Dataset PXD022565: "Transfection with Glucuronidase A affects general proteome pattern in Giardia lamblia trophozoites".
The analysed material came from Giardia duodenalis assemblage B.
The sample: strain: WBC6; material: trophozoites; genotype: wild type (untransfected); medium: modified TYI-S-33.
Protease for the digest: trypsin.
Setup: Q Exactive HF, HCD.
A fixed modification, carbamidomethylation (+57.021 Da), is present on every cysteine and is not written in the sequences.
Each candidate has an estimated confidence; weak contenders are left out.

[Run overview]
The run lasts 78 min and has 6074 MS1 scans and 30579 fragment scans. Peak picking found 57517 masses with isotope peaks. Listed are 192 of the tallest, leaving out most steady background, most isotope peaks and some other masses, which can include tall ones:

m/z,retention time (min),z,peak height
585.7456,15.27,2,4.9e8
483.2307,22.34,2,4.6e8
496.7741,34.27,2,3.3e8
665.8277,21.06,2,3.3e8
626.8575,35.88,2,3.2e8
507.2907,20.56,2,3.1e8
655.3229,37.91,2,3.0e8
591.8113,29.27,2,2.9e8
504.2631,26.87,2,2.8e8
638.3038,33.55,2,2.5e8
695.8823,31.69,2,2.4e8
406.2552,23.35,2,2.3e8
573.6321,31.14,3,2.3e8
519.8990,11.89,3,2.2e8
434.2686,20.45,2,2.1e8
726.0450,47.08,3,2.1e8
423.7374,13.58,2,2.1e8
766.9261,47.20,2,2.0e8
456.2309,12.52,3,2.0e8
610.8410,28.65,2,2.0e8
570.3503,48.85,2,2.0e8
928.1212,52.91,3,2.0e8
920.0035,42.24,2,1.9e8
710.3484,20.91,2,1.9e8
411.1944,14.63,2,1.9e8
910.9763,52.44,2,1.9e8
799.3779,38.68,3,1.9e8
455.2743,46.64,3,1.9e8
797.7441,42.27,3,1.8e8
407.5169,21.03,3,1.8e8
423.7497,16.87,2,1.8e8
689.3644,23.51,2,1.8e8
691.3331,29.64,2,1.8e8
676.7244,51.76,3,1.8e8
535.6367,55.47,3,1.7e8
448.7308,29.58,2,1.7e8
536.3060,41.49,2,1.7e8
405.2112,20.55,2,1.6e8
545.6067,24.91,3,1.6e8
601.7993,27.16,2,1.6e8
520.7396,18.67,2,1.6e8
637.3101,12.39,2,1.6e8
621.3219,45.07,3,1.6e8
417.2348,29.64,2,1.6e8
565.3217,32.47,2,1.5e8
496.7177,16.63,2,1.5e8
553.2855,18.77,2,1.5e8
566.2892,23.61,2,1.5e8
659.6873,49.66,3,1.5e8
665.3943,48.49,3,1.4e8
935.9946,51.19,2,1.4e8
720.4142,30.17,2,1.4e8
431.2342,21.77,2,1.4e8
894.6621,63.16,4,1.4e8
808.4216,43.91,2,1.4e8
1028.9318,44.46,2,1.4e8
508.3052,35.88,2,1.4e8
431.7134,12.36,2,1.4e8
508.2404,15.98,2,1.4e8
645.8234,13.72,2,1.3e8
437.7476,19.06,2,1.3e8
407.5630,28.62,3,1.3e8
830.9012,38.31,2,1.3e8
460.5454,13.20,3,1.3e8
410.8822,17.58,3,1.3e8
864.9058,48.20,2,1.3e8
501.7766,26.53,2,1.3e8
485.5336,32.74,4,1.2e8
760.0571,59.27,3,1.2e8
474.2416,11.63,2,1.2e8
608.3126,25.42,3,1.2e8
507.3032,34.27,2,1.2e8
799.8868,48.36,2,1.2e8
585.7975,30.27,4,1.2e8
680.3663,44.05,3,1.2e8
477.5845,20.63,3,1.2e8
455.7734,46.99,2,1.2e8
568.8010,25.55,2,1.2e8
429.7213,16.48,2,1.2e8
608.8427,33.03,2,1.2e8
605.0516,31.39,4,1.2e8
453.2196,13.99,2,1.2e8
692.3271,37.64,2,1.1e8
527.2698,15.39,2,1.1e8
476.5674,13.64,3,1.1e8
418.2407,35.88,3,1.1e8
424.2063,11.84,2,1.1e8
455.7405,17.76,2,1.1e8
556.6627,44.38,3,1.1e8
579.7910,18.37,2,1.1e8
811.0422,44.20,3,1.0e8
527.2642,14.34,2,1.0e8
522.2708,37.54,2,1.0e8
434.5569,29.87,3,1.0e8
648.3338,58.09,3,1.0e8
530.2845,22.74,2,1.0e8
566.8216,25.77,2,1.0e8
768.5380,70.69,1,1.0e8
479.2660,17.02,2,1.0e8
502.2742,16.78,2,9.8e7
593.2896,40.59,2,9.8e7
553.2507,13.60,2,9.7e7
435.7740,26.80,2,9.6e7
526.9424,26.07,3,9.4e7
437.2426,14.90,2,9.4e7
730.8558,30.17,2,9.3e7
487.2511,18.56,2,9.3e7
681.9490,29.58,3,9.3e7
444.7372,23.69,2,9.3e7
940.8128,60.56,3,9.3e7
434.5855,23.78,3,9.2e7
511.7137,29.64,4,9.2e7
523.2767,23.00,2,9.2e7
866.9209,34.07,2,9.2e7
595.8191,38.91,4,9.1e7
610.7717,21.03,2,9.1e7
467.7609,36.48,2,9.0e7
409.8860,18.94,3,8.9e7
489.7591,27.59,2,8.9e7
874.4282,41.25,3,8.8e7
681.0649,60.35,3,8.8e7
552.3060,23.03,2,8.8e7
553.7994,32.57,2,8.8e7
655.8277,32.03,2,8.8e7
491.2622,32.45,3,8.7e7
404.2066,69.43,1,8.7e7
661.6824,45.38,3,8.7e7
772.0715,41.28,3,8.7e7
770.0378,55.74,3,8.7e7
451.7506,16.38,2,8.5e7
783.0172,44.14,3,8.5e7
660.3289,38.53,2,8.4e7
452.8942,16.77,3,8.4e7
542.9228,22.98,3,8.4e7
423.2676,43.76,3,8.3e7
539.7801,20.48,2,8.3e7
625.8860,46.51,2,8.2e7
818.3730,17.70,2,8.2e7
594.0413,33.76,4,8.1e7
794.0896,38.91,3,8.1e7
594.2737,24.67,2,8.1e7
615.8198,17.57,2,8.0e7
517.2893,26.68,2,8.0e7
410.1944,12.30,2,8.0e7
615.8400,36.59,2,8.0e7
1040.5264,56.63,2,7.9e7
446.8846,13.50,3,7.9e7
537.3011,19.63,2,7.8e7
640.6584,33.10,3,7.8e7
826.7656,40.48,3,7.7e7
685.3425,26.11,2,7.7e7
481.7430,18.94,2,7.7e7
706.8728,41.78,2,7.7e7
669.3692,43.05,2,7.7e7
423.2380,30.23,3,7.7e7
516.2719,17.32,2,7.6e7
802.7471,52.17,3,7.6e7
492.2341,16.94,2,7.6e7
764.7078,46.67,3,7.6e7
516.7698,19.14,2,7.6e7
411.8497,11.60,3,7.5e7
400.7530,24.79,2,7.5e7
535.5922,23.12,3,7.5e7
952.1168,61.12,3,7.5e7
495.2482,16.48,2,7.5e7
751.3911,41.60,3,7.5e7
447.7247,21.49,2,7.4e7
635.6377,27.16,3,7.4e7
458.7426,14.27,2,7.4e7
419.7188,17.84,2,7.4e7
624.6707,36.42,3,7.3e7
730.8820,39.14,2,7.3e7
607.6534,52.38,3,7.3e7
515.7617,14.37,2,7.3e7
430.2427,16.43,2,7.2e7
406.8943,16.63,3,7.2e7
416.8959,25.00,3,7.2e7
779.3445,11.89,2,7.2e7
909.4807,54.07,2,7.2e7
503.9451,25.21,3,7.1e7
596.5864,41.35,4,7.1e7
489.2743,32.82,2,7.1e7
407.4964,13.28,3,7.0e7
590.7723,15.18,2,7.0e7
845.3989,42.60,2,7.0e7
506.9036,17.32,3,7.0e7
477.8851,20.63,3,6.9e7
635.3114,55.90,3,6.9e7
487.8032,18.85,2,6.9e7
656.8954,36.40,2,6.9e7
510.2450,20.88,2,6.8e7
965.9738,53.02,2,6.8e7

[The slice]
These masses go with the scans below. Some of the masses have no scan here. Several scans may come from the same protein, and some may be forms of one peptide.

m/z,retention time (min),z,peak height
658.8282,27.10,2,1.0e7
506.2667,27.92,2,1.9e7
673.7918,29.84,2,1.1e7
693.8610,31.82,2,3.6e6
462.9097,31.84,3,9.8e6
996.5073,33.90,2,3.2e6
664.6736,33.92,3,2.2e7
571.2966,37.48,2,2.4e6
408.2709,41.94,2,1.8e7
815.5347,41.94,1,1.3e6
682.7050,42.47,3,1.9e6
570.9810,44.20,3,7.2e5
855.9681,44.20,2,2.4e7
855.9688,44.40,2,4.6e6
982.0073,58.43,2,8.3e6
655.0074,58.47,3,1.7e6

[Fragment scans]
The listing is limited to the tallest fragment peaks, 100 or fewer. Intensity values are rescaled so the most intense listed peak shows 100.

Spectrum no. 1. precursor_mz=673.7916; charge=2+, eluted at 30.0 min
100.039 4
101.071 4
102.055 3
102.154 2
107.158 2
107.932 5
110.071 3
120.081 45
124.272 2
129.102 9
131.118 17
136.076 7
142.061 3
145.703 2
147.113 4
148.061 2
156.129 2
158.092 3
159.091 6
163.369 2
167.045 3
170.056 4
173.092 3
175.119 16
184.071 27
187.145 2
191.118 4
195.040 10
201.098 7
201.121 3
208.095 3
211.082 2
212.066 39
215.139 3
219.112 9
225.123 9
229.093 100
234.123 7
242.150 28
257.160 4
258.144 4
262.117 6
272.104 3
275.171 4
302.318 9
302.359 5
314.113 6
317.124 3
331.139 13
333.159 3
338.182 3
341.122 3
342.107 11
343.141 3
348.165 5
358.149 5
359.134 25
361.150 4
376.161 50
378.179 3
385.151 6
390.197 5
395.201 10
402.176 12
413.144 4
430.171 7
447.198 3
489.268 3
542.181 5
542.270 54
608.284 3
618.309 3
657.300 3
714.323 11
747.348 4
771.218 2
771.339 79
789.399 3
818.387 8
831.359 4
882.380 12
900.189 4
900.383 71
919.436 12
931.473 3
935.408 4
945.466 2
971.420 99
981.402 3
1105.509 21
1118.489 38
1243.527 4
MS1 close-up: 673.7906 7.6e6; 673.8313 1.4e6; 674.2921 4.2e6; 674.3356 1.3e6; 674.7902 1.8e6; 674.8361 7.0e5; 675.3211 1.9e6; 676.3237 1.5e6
Interpretation: NNFAEGGDFGYR 99%
Peak labels: 102.055 [immonium E], 120.081 [immonium F], 136.076 [immonium Y], 158.092 [y1-NH3], 175.119 [y1], 191.118 [internal FA-CO], 201.098 [a2], 211.082 [b2-H2O], 212.066 [b2-NH3], 219.112 [internal FA], 229.093 [b2], 234.123 [internal NF-CO], 262.117 [internal NF], 338.182 [y2], 348.165 [a3], 358.149 [b3-H2O], 359.134 [b3-NH3], 376.161 [b3], 378.179 [y3-NH3], 395.201 [y3], 430.171 [b4-NH3], 447.198 [b4], 542.270 [y4], 657.300 [y5], 714.323 [y6], 771.339 [y7], 882.380 [y8-H2O], 900.383 [y8], 971.420 [y9], 1118.489 [y10]

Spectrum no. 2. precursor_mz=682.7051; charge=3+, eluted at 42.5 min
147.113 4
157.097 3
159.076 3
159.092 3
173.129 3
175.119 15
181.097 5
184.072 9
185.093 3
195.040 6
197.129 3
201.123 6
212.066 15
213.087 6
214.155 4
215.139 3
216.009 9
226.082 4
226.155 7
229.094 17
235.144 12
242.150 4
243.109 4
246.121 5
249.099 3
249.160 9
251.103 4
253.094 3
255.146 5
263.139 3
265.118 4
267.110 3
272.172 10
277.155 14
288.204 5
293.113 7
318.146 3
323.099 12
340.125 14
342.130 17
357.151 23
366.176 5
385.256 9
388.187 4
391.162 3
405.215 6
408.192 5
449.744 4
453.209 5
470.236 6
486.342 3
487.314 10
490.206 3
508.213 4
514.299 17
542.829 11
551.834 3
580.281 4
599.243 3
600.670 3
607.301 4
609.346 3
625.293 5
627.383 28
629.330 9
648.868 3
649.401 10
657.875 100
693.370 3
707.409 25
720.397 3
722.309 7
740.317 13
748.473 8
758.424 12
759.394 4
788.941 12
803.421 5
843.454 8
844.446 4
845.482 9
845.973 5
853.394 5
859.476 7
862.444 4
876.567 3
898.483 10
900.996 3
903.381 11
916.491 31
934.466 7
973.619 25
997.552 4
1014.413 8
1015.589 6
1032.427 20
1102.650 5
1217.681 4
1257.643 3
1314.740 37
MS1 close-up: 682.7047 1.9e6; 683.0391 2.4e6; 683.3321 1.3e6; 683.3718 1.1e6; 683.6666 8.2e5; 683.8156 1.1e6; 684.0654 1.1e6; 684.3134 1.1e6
Interpretation: NNQLYVPDEPKVYLVVR 99%
Peak labels: 175.119 [y1], 185.093 [internal PD-CO], 197.129 [internal VP], 212.066 [b2-NH3], 213.087 [internal PD], 214.155 [internal QL-CO], 226.155 [internal PK], 229.094 [b2], 235.144 [internal YV-CO], 242.150 [internal QL], 243.109 [internal NQ], 249.160 [internal LY-CO], 263.139 [internal YV], 277.155 [internal LY], 340.125 [b3-NH3], 342.130 [internal PDE], 357.151 [b3], 405.215 [internal QLY], 453.209 [b4-NH3], 470.236 [b4], 486.342 [y4], 487.314 [y8++], 542.829 [y9-H2O++], 551.834 [y9++], 609.346 [y10++], 648.868 [y11-H2O++], 649.401 [y5], 657.875 [y11++], 707.409 [y12++], 748.473 [y6], 788.941 [y13++], 845.482 [y14++], 876.567 [y7], 900.996 [y15-NH3++], 973.619 [y8], 1217.681 [y10], 1314.740 [y11]
Further peaks fit a co-eluting peptide: EHGTTVDYEVGTMIELPR (3+, m/z 683.00): 267.110 [b2], 272.172 [y2], 385.256 [y3], 514.299 [y4], 625.293 [b6], 627.383 [y5], 740.317 [b7], 758.424 [y6], 859.476 [y7], 903.381 [b8], 916.491 [y8], 1032.427 [b9]

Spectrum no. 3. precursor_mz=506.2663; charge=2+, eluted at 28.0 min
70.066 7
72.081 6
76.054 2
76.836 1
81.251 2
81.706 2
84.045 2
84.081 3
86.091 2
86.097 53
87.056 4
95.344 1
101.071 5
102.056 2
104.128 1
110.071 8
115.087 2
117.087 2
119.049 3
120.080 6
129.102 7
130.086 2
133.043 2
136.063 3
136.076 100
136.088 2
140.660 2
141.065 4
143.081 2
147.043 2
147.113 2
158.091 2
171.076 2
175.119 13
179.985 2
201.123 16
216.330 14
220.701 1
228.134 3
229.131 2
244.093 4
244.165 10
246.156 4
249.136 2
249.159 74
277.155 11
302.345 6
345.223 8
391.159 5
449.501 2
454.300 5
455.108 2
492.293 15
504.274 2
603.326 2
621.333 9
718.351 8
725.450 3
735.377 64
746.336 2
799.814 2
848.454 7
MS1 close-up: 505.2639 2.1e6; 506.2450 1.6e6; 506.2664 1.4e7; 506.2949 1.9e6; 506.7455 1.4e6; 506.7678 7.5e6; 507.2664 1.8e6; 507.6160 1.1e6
Interpretation: YINEFVAR 99%
Peak labels: 72.081 [immonium V], 84.045 [immonium E-H2O], 86.097 [immonium L/I], 87.056 [immonium N], 102.056 [immonium E], 120.080 [immonium F], 136.076 [immonium Y], 158.091 [y1-NH3], 175.119 [y1], 228.134 [internal IN], 229.131 [y2-NH3], 244.093 [internal NE], 246.156 [y2], 249.159 [a2], 277.155 [b2], 345.223 [y3], 391.159 [internal NEF], 492.293 [y4], 603.326 [y5-H2O], 621.333 [y5], 718.351 [y6-NH3], 735.377 [y6], 848.454 [y7]

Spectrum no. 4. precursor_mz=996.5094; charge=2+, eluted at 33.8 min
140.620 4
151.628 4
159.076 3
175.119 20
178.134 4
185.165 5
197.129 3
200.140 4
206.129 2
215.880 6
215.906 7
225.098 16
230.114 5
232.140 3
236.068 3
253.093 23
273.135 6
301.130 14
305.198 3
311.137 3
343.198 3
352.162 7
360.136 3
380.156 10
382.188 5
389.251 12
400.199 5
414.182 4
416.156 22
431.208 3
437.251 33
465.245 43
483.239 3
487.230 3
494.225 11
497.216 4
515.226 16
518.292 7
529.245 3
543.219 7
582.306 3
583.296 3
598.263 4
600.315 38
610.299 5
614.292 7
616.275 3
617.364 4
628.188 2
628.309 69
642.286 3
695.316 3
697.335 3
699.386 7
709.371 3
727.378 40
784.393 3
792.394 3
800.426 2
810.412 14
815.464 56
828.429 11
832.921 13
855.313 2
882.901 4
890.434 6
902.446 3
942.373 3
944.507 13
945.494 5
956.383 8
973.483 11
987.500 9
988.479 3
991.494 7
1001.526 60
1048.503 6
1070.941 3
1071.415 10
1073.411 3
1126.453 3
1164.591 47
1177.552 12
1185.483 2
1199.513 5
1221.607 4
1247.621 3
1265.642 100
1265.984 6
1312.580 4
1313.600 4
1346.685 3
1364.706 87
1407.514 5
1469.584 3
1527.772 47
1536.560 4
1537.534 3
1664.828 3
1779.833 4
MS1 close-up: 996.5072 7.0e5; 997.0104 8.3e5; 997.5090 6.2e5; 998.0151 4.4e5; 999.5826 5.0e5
Interpretation: IVDHYVTYGEPTVETIR 99%
Peak labels: 175.119 [y1], 185.165 [a2], 225.098 [internal DH-CO], 253.093 [internal DH], 273.135 [internal HY-CO], 301.130 [internal HY], 352.162 [internal VDH], 389.251 [y3], 400.199 [internal HYV], 416.156 [internal DHY], 437.251 [a4], 465.245 [b4], 515.226 [internal VDHY], 518.292 [y4], 600.315 [a5], 610.299 [b5-H2O], 617.364 [y5], 628.309 [b5], 699.386 [a6], 709.371 [b6-H2O], 727.378 [b6], 800.426 [a7], 810.412 [b7-H2O], 815.464 [y7], 828.429 [b7], 832.921 [y14++], 890.434 [y15++], 944.507 [y8], 973.483 [b8-H2O], 987.500 [prec-H2O++], 991.494 [b8], 1001.526 [y9], 1048.503 [b9], 1164.591 [y10], 1177.552 [b10], 1247.621 [y11-H2O], 1265.642 [y11], 1346.685 [y12-H2O], 1364.706 [y12], 1527.772 [y13], 1664.828 [y14]

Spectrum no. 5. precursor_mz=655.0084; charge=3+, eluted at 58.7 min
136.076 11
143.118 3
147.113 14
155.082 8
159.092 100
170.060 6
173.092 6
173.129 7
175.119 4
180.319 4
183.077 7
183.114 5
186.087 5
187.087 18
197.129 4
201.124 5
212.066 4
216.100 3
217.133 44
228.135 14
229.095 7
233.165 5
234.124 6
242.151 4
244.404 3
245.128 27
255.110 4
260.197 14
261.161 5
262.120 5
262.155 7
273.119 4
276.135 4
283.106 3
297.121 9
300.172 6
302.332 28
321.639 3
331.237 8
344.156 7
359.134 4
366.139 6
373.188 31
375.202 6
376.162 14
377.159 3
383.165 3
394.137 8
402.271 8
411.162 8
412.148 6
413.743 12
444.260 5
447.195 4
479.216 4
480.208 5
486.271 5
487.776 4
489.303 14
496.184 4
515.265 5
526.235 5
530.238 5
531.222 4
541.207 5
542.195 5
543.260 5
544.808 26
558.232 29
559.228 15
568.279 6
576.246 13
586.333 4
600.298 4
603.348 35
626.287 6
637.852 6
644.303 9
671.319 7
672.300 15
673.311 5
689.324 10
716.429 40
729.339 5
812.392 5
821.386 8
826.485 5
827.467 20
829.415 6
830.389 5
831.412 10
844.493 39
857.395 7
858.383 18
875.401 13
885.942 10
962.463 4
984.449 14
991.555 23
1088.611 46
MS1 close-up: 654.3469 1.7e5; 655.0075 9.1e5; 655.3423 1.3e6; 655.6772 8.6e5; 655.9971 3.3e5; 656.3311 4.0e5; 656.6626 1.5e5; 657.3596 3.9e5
Interpretation: EANNFLWPFQLNSAALK 99%
Peak labels: 147.113 [y1], 159.092 [immonium W], 173.092 [a2], 183.077 [b2-H2O], 186.087 [internal AN], 217.133 [internal PF-CO], 228.135 [internal LN], 229.095 [internal NN], 233.165 [internal FL-CO], 234.124 [internal NF-CO], 242.151 [internal QL], 245.128 [internal PF], 255.110 [internal NSA-H2O], 260.197 [y2], 261.161 [internal FL], 262.120 [internal NF], 273.119 [internal NSA], 276.135 [internal FQ], 297.121 [b3-H2O], 300.172 [internal LW], 331.237 [y3], 344.156 [internal NSAA], 373.188 [internal PFQ], 375.202 [internal NFL], 376.162 [internal NNF], 402.271 [y4], 411.162 [b4-H2O], 412.148 [b4-NH3], 413.743 [y8-H2O++], 447.195 [internal ANNF], 486.271 [internal PFQL], 487.776 [y9-NH3++], 489.303 [y5], 544.808 [y10++], 558.232 [b5-H2O], 576.246 [b5], 603.348 [y6], 637.852 [y11++], 671.319 [b6-H2O], 672.300 [b6-NH3], 689.324 [b6], 716.429 [y7], 826.485 [y8-H2O], 827.467 [y8-NH3], 844.493 [y8], 857.395 [b7-H2O], 858.383 [b7-NH3], 875.401 [b7], 991.555 [y9], 1088.611 [y10]

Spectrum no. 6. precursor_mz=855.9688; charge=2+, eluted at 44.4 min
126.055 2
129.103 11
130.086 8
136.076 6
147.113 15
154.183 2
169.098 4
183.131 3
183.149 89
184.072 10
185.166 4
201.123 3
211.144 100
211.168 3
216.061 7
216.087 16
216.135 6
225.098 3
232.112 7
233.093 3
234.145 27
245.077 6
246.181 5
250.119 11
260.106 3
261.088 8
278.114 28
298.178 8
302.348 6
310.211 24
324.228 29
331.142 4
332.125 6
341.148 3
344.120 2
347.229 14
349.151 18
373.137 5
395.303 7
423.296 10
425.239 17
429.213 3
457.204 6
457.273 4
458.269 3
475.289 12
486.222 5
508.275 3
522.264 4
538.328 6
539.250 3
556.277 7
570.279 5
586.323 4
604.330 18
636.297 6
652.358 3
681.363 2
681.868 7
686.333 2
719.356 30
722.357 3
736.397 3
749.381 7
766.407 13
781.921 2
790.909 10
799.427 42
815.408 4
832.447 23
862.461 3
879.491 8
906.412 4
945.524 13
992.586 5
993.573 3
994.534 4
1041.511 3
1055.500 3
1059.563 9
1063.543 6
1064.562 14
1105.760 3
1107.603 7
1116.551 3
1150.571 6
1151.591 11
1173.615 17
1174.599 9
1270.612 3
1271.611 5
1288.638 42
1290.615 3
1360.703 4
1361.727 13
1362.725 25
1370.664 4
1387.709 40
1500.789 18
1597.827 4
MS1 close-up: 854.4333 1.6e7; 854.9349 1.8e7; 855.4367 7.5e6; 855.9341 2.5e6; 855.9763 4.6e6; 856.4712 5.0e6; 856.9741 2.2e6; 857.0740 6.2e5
Interpretation: IPIVDNNLIDEQLSK 99%
Peak labels: 129.103 [y1-H2O], 130.086 [y1-NH3], 147.113 [y1], 183.149 [a2], 201.123 [internal LS], 211.144 [b2], 216.135 [y2-H2O], 234.145 [y2], 245.077 [internal DE], 310.211 [internal PIV], 324.228 [b3], 344.120 [internal DNN], 347.229 [y3], 373.137 [internal DEQ], 395.303 [a4], 423.296 [b4], 425.239 [internal PIVD], 457.204 [internal DNNL], 457.273 [y4-H2O], 475.289 [y4], 486.222 [internal IDEQ], 538.328 [b5], 586.323 [y5-H2O], 604.330 [y5], 652.358 [b6], 719.356 [y6], 749.381 [b7-NH3], 766.407 [b7], 790.909 [y14-NH3++], 799.427 [y14++], 815.408 [y7-NH3], 832.447 [y7], 862.461 [b8-NH3], 879.491 [b8], 945.524 [y8], 992.586 [b9], 1059.563 [y9], 1107.603 [b10], 1173.615 [y10], 1270.612 [y11-H2O], 1271.611 [y11-NH3], 1288.638 [y11], 1370.664 [y12-NH3], 1387.709 [y12], 1500.789 [y13], 1597.827 [y14]

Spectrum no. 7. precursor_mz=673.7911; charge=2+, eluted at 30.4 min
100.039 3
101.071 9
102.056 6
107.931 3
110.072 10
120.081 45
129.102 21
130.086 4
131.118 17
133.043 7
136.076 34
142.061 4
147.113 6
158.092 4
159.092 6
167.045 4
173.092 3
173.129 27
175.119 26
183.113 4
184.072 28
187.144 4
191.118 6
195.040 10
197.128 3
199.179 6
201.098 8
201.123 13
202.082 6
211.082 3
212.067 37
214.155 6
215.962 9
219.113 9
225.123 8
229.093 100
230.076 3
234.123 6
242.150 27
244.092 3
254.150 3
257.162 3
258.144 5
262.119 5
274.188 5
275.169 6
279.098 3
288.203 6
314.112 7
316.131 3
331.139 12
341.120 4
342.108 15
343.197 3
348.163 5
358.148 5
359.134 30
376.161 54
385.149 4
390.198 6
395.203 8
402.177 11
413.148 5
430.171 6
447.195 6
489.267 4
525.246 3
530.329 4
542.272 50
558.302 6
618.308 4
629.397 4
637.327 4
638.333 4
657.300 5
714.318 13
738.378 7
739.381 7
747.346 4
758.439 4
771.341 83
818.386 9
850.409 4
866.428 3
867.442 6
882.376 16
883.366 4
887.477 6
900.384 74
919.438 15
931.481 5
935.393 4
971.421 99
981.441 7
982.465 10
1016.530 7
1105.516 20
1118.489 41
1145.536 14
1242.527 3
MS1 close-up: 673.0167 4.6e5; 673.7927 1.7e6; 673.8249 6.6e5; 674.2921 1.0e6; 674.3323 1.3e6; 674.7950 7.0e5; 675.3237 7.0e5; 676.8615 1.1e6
The same precursor as scan 1 and at about the same time. The peaks in common include scan 1's y3, y4, y5, y6, y7, y8, y9 and y10.
Interpretation: NNFAEGGDFGYR 99%
Peak labels: 102.056 [immonium E], 120.081 [immonium F], 136.076 [immonium Y], 158.092 [y1-NH3], 175.119 [y1], 191.118 [internal FA-CO], 201.098 [a2], 211.082 [b2-H2O], 212.067 [b2-NH3], 219.113 [internal FA], 229.093 [b2], 230.076 [internal GGD], 234.123 [internal NF-CO], 244.092 [internal EGG], 262.119 [internal NF], 348.163 [a3], 358.148 [b3-H2O], 359.134 [b3-NH3], 376.161 [b3], 395.203 [y3], 430.171 [b4-NH3], 447.195 [b4], 525.246 [y4-NH3], 542.272 [y4], 657.300 [y5], 714.318 [y6], 771.341 [y7], 882.376 [y8-H2O], 900.384 [y8], 971.421 [y9], 1118.489 [y10]

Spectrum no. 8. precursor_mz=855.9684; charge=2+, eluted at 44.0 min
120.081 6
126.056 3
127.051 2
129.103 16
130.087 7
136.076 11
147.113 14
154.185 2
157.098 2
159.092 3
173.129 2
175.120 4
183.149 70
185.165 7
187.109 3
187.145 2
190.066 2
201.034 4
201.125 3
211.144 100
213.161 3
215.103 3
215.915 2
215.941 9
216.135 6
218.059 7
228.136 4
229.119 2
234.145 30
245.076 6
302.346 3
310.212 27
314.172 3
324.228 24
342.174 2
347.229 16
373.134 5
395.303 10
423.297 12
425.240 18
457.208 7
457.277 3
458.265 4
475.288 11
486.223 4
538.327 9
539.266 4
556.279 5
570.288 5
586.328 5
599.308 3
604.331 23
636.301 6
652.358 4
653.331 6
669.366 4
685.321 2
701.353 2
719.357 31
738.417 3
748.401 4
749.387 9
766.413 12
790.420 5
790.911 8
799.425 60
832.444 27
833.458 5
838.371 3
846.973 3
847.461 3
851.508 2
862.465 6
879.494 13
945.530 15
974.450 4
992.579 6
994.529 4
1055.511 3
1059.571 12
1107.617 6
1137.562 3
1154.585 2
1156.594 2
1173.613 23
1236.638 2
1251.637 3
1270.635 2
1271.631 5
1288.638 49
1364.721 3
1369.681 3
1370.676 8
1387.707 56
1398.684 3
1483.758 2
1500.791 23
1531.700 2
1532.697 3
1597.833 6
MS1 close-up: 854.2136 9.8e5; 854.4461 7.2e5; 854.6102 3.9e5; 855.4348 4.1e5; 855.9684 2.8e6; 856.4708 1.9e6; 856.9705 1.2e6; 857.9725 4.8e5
Same precursor as scan 6 and at about the same time. Shared peaks include that scan's y8, y9, y10, y11, y12, y13, y14 and y14++.
Interpretation: IPIVDNNLIDEQLSK 99%
Peak labels: 129.103 [y1-H2O], 130.087 [y1-NH3], 147.113 [y1], 173.129 [internal LS-CO], 183.149 [a2], 185.165 [internal IV-CO], 187.109 [internal VD-CO], 201.125 [internal LS], 211.144 [b2], 213.161 [internal IV], 215.103 [internal VD], 216.135 [y2-H2O], 228.136 [internal NL], 229.119 [internal ID], 234.145 [y2], 245.076 [internal DE], 310.212 [internal PIV], 324.228 [b3], 342.174 [internal NNL], 347.229 [y3], 373.134 [internal DEQ], 395.303 [a4], 423.297 [b4], 425.240 [internal PIVD], 457.208 [internal DNNL], 457.277 [y4-H2O], 458.265 [y4-NH3], 475.288 [y4], 486.223 [internal IDEQ], 538.327 [b5], 604.331 [y5], 701.353 [y6-H2O], 719.357 [y6], 738.417 [a7], 748.401 [b7-H2O], 749.387 [b7-NH3], 766.413 [b7], 790.420 [y14-H2O++], 790.911 [y14-NH3++], 799.425 [y14++], 832.444 [y7], 847.461 [prec-NH3++], 862.465 [b8-NH3], 879.494 [b8], 945.530 [y8], 992.579 [b9], 1059.571 [y9], 1156.594 [y10-NH3], 1173.613 [y10], 1236.638 [b11], 1270.635 [y11-H2O], 1288.638 [y11], 1370.676 [y12-NH3], 1387.707 [y12], 1483.758 [y13-NH3], 1500.791 [y13], 1597.833 [y14]

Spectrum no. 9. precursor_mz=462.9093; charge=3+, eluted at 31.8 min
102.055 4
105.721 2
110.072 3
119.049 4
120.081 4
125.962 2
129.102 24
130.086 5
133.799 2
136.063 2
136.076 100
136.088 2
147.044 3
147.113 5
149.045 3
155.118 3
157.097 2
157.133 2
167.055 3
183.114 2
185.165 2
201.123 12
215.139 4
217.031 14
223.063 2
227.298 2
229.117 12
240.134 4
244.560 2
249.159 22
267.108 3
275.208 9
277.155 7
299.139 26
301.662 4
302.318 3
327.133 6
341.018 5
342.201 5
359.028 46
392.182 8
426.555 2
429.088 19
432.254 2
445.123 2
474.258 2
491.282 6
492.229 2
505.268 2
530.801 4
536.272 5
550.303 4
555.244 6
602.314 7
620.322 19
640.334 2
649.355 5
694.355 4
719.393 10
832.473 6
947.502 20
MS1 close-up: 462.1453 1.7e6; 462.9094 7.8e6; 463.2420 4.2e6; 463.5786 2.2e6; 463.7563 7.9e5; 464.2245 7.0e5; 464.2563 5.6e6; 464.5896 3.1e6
Interpretation: YYIDLVESEKK 99%
Peak labels: 102.055 [immonium E], 129.102 [y1-H2O], 130.086 [y1-NH3], 136.076 [immonium Y], 147.113 [y1], 201.123 [internal ID-CO], 229.117 [internal ID], 249.159 [internal YI-CO], 275.208 [y2], 277.155 [internal YI], 299.139 [a2], 301.662 [y5-H2O++], 327.133 [b2], 342.201 [internal IDL], 392.182 [internal YID], 474.258 [y8++], 491.282 [y4], 505.268 [internal YIDL], 530.801 [y9++], 555.244 [b4], 602.314 [y5-H2O], 620.322 [y5], 719.393 [y6], 832.473 [y7], 947.502 [y8]

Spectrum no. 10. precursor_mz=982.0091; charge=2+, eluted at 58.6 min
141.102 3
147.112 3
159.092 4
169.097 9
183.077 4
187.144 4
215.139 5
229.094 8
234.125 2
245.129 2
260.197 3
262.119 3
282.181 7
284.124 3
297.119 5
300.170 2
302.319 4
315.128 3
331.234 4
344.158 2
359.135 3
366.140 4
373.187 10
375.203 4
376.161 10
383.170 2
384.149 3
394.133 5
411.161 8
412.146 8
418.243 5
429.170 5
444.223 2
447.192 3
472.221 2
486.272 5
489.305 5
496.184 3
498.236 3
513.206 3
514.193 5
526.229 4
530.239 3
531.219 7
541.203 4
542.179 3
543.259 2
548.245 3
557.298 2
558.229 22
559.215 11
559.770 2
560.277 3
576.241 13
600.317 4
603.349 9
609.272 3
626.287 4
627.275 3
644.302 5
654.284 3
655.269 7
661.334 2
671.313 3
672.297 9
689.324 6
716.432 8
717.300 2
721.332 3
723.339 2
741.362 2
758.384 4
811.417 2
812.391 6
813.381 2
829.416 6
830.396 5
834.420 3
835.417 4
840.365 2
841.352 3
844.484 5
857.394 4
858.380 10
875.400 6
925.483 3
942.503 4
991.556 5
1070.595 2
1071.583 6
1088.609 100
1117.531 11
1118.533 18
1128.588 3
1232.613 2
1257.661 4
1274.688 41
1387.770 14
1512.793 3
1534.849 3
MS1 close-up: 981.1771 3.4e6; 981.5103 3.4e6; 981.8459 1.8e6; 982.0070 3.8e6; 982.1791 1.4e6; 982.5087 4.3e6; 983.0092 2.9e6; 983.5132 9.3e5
The same neutral mass as scan 5, at another charge and at about the same time. Recurring here: that scan's y2, y3, y5, y6, y7, y8, y9 and y10.
Interpretation: EANNFLWPFQLNSAALK 99%
Peak labels: 147.112 [y1], 159.092 [immonium W], 183.077 [b2-H2O], 229.094 [internal NN], 234.125 [internal NF-CO], 245.129 [internal PF], 260.197 [y2], 262.119 [internal NF], 297.119 [b3-H2O], 300.170 [internal LW], 315.128 [b3], 331.234 [y3], 344.158 [internal NSAA], 373.187 [internal PFQ], 375.203 [internal NFL], 376.161 [internal NNF], 411.161 [b4-H2O], 412.146 [b4-NH3], 429.170 [b4], 486.272 [internal PFQL], 489.305 [y5], 548.245 [a5], 558.229 [b5-H2O], 559.215 [b5-NH3], 576.241 [b5], 600.317 [internal PFQLN], 603.349 [y6], 661.334 [a6], 671.313 [b6-H2O], 672.297 [b6-NH3], 689.324 [b6], 716.432 [y7], 844.484 [y8], 857.394 [b7-H2O], 858.380 [b7-NH3], 875.400 [b7], 991.556 [y9], 1070.595 [y10-H2O], 1071.583 [y10-NH3], 1088.609 [y10], 1257.661 [y11-NH3], 1274.688 [y11], 1387.770 [y12], 1534.849 [y13]

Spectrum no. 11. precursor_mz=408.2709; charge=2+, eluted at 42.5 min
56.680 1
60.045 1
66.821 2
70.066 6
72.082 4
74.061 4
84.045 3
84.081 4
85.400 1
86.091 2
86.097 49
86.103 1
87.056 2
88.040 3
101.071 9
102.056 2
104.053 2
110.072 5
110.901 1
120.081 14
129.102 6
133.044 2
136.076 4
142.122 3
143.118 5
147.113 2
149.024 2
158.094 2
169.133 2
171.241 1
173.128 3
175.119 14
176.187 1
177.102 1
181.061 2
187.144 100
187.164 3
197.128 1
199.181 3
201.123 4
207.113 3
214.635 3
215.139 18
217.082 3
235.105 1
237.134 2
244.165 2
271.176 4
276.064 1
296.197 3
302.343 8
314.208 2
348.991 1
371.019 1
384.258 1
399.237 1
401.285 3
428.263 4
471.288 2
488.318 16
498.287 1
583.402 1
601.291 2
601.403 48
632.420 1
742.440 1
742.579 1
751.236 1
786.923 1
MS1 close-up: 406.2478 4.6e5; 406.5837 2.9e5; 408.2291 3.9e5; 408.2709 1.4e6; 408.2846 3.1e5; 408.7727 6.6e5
Interpretation: TILSLLR 98%
Peak labels: 60.045 [immonium S], 74.061 [a1], 86.097 [immonium L/I], 158.094 [y1-NH3], 173.128 [internal LS-CO], 175.119 [y1], 187.144 [a2], 197.128 [b2-H2O], 201.123 [internal LS], 215.139 [b2], 271.176 [y2-NH3], 296.197 [internal ILS-H2O], 314.208 [internal ILS], 384.258 [y3-NH3], 401.285 [y3], 471.288 [y4-NH3], 488.318 [y4], 601.403 [y5]

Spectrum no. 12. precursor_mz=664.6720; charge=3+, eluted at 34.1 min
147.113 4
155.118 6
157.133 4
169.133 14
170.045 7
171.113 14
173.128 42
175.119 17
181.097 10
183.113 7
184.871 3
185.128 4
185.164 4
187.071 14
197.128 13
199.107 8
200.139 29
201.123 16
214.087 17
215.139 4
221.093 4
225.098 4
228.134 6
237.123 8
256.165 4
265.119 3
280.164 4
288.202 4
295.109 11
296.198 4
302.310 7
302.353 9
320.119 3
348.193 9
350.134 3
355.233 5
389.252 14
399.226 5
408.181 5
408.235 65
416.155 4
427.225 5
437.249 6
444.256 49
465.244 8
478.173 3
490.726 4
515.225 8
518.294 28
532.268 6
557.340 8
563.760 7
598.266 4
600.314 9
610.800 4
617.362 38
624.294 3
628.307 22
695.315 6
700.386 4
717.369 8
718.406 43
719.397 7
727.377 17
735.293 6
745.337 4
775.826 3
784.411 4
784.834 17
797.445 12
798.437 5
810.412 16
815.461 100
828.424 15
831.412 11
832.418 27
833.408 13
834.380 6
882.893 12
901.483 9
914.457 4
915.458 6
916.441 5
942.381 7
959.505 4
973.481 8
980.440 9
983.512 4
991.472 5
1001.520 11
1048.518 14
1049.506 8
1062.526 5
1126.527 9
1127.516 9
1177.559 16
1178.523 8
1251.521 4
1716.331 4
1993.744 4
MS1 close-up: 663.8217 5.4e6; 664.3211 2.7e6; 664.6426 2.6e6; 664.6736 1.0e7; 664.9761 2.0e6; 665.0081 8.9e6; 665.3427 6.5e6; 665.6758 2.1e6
The same neutral mass as scan 4, in a different charge state and at about the same time. The peaks in common include that scan's b9, b10, y1, y3, y4, y5, y7 and y9.
Interpretation: IVDHYVTYGEPTVETIR 99%
Peak labels: 171.113 [internal PT-CO], 175.119 [y1], 181.097 [internal PT-H2O], 185.164 [a2], 187.071 [internal GE], 197.128 [internal TI-H2O], 199.107 [internal PT], 215.139 [internal TI], 221.093 [internal YG], 237.123 [internal TY-CO], 265.119 [internal TY], 288.202 [y2], 350.134 [internal YGE], 389.252 [y3], 399.226 [y7-H2O++], 408.235 [y7++], 416.155 [internal DHY], 437.249 [a4], 465.244 [b4], 515.225 [internal VDHY], 518.294 [y4], 600.314 [a5], 617.362 [y5], 628.307 [b5], 718.406 [y6], 727.377 [b6], 797.445 [y7-H2O], 798.437 [y7-NH3], 810.412 [b7-H2O], 815.461 [y7], 828.424 [b7], 973.481 [b8-H2O], 983.512 [y9-H2O], 1001.520 [y9], 1048.518 [b9], 1177.559 [b10]
Further peaks fit a co-eluting peptide: SIFM[+15.9949]NCLPATR (2+, m/z 663.32): 201.123 [b2], 348.193 [b3], 444.256 [y4], 557.340 [y5], 717.369 [y6], 831.412 [y7]

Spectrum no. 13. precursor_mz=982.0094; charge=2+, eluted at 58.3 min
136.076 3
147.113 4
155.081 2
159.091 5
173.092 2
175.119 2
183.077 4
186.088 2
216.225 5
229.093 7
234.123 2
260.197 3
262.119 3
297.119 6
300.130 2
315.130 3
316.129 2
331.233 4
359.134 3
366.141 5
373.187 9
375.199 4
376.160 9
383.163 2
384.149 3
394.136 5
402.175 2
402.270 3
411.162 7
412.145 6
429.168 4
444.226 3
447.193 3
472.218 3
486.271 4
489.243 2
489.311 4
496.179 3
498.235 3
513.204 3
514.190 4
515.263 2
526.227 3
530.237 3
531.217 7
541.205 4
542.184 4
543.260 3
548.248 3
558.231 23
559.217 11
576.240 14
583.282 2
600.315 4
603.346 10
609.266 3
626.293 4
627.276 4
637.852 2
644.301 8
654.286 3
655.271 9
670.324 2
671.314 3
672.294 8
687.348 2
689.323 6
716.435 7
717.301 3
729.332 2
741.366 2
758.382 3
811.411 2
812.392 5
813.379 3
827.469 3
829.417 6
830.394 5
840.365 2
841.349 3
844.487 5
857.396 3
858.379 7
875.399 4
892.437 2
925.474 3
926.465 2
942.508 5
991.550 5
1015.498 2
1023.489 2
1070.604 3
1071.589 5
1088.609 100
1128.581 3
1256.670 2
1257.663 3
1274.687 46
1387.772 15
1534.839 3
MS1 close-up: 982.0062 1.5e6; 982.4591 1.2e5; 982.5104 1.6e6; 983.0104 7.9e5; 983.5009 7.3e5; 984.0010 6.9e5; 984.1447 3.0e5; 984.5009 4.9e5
The same precursor as scan 10 and at about the same time. Shared peaks include that scan's y6, y7, y8, y9, y10, y11, y12 and y13.
Interpretation: EANNFLWPFQLNSAALK 99%
Peak labels: 147.113 [y1], 159.091 [immonium W], 173.092 [a2], 183.077 [b2-H2O], 186.088 [internal AN], 229.093 [internal NN], 234.123 [internal NF-CO], 260.197 [y2], 262.119 [internal NF], 297.119 [b3-H2O], 300.130 [internal ANN], 315.130 [b3], 331.233 [y3], 373.187 [internal PFQ], 375.199 [internal NFL], 376.160 [internal NNF], 402.270 [y4], 411.162 [b4-H2O], 412.145 [b4-NH3], 429.168 [b4], 486.271 [internal PFQL], 489.243 [internal NNFL], 548.248 [a5], 558.231 [b5-H2O], 559.217 [b5-NH3], 576.240 [b5], 600.315 [internal PFQLN], 603.346 [y6], 637.852 [y11++], 671.314 [b6-H2O], 672.294 [b6-NH3], 687.348 [internal PFQLNS], 689.323 [b6], 716.435 [y7], 844.487 [y8], 857.396 [b7-H2O], 858.379 [b7-NH3], 875.399 [b7], 991.550 [y9], 1070.604 [y10-H2O], 1071.589 [y10-NH3], 1088.609 [y10], 1256.670 [y11-H2O], 1257.663 [y11-NH3], 1274.687 [y11], 1387.772 [y12], 1534.839 [y13]

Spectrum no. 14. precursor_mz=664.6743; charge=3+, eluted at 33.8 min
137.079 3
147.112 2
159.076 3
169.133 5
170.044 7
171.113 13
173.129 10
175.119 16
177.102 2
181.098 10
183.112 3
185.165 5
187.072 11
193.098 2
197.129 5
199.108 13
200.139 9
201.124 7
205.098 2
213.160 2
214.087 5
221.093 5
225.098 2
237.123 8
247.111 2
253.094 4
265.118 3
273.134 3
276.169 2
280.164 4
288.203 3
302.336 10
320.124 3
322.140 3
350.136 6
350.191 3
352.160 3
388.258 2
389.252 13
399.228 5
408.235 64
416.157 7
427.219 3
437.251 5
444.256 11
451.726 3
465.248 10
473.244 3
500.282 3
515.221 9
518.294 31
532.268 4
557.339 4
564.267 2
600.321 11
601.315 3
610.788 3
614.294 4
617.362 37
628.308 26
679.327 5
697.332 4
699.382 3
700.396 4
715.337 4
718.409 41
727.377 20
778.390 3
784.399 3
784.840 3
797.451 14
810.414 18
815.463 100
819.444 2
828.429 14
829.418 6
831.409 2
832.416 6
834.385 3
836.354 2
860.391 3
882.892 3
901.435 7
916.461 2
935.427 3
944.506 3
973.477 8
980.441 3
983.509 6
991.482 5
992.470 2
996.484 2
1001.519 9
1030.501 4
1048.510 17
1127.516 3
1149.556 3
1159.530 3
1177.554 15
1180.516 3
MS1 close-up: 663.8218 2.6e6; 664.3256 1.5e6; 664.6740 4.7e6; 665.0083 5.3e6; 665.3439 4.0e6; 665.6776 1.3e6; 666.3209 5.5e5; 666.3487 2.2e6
The same neutral mass as scan 4, in a different charge state and at about the same time. The peaks in common include that scan's b10, y1, y3, y4, y5, y7, y8 and y9.
Interpretation: IVDHYVTYGEPTVETIR 99%
Peak labels: 159.076 [internal GE-CO], 171.113 [internal PT-CO], 173.129 [internal VT-CO], 175.119 [y1], 181.098 [internal PT-H2O], 183.112 [internal VT-H2O], 185.165 [a2], 187.072 [internal GE], 193.098 [internal YG-CO], 199.108 [internal PT], 201.124 [internal VT], 213.160 [b2], 221.093 [internal YG], 225.098 [internal DH-CO], 237.123 [internal TY-CO], 253.094 [internal DH], 265.118 [internal TY], 288.203 [y2], 322.140 [internal TYG], 350.136 [internal YGE], 352.160 [internal VDH], 389.252 [y3], 399.228 [y7-H2O++], 408.235 [y7++], 416.157 [internal DHY], 427.219 [internal EPTV], 437.251 [a4], 465.248 [b4], 500.282 [y4-H2O], 518.294 [y4], 617.362 [y5], 628.308 [b5], 679.327 [b12-H2O++], 699.382 [a6], 700.396 [y6-H2O], 718.409 [y6], 727.377 [b6], 797.451 [y7-H2O], 810.414 [b7-H2O], 815.463 [y7], 828.429 [b7], 944.506 [y8], 973.477 [b8-H2O], 983.509 [y9-H2O], 991.482 [b8], 1001.519 [y9], 1030.501 [b9-H2O], 1048.510 [b9], 1149.556 [a10], 1177.554 [b10]

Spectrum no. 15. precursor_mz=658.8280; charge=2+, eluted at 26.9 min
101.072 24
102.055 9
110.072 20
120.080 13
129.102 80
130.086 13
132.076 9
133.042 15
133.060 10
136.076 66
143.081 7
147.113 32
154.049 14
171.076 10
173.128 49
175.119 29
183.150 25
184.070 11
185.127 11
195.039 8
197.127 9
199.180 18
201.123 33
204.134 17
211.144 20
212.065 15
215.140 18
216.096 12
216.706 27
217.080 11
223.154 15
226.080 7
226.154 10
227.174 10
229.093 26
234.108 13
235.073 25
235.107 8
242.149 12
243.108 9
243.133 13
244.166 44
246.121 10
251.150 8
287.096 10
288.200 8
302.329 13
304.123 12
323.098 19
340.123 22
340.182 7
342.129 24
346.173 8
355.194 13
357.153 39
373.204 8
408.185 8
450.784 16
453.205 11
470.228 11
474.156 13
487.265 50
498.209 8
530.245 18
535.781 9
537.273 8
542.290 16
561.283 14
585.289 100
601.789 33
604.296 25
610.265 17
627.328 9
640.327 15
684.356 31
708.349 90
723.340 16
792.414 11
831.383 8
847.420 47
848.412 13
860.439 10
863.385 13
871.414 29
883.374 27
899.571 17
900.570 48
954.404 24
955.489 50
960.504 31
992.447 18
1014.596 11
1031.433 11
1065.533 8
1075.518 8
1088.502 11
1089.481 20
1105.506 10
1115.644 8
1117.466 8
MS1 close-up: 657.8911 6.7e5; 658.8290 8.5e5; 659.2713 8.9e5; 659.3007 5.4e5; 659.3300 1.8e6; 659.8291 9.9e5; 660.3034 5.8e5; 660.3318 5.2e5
Against scan 2, the neutral mass is about 729.45 Da lighter. The peaks in common include that scan's b2 and b3. Moved by the same mass: scan 2's y7 to 147.113 (y1 here), y8 to 244.166 (y2 here), y11 to 585.289 (y5 here).
Interpretation: NNQLYVPDEPK 99%
Peak labels: 101.072 [immonium Q], 102.055 [immonium E], 129.102 [y1-H2O], 130.086 [y1-NH3], 136.076 [immonium Y], 147.113 [y1], 212.065 [b2-NH3], 226.154 [y2-H2O], 229.093 [b2], 244.166 [y2], 340.123 [b3-NH3], 342.129 [internal PDE], 355.194 [y3-H2O], 357.153 [b3], 373.204 [y3], 453.205 [b4-NH3], 535.781 [y9-H2O++], 585.289 [y5], 684.356 [y6], 847.420 [y7], 960.504 [y8]

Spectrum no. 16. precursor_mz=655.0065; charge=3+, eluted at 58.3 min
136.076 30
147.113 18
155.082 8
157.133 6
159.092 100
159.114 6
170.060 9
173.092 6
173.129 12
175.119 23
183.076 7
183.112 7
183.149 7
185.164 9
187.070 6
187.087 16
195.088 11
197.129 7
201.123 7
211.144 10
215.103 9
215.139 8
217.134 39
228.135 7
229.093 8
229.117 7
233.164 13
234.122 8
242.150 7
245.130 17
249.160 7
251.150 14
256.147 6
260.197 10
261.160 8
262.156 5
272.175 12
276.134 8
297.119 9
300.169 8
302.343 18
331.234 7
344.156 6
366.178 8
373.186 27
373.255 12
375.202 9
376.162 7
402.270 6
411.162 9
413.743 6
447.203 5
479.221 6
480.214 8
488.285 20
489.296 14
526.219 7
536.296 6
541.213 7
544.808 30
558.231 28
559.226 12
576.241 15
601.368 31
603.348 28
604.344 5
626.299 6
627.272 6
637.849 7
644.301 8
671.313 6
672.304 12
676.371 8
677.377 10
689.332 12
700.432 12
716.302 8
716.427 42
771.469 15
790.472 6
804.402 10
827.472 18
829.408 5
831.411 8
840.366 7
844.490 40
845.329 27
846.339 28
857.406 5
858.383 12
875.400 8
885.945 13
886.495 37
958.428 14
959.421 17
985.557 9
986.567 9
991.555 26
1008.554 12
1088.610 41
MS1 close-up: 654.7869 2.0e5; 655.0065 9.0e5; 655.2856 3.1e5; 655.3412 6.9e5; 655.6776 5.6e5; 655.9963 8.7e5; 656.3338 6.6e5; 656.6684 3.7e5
The same precursor as scan 5 and at about the same time. The peaks in common include that scan's y4, y6, y7, y8, y9, y10, y10++ and y11++.
Interpretation: EANNFLWPFQLNSAALK 99%
Peak labels: 147.113 [y1], 159.092 [immonium W], 173.092 [a2], 183.076 [b2-H2O], 260.197 [y2], 297.119 [b3-H2O], 331.234 [y3], 344.156 [internal NSAA], 373.186 [internal PFQ], 375.202 [internal NFL], 376.162 [internal NNF], 402.270 [y4], 411.162 [b4-H2O], 413.743 [y8-H2O++], 536.296 [y10-NH3++], 544.808 [y10++], 558.231 [b5-H2O], 576.241 [b5], 603.348 [y6], 637.849 [y11++], 671.313 [b6-H2O], 672.304 [b6-NH3], 689.332 [b6], 716.427 [y7], 827.472 [y8-NH3], 844.490 [y8], 858.383 [b7-NH3], 875.400 [b7], 991.555 [y9], 1088.610 [y10]

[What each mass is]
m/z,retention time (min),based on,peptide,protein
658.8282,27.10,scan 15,NNQLYVPDEPK,LSU ribosomal protein L7 (A0A132NZG5)
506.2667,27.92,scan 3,YINEFVAR,LSU ribosomal protein L7 (A0A132NZG5)
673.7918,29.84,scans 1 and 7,NNFAEGGDFGYR,LSU ribosomal protein L7 (A0A132NZG5)
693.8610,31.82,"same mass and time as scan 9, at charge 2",YYIDLVESEKK,LSU ribosomal protein L7 (A0A132NZG5)
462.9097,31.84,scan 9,YYIDLVESEKK,LSU ribosomal protein L7 (A0A132NZG5)
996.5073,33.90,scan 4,IVDHYVTYGEPTVETIR,LSU ribosomal protein L7 (A0A132NZG5)
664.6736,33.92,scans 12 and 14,IVDHYVTYGEPTVETIR,LSU ribosomal protein L7 (A0A132NZG5)
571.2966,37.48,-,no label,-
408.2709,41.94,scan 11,TILSLLR,LSU ribosomal protein L7 (A0A132NZG5)
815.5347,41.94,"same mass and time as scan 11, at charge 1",TILSLLR,LSU ribosomal protein L7 (A0A132NZG5)
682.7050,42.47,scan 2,NNQLYVPDEPKVYLVVR,LSU ribosomal protein L7 (A0A132NZG5)
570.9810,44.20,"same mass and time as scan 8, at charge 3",IPIVDNNLIDEQLSK,LSU ribosomal protein L7 (A0A132NZG5)
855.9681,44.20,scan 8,IPIVDNNLIDEQLSK,LSU ribosomal protein L7 (A0A132NZG5)
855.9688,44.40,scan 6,IPIVDNNLIDEQLSK,LSU ribosomal protein L7 (A0A132NZG5)
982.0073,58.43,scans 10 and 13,EANNFLWPFQLNSAALK,LSU ribosomal protein L7 (A0A132NZG5)
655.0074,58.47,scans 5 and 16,EANNFLWPFQLNSAALK,LSU ribosomal protein L7 (A0A132NZG5)

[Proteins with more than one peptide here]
- Scans 1, 2, 3, 4, 5, 6, 7, 8, 9, 10, 11, 12, 13, 14, 15 and 16: 9 peptides of LSU ribosomal protein L7 (QR46_0453, A0A132NZG5). These scans cover residues 49-59, 67-83, 96-102, 124-140, 156-170, 192-208, 212-223 and 226-233 of its 235 residues.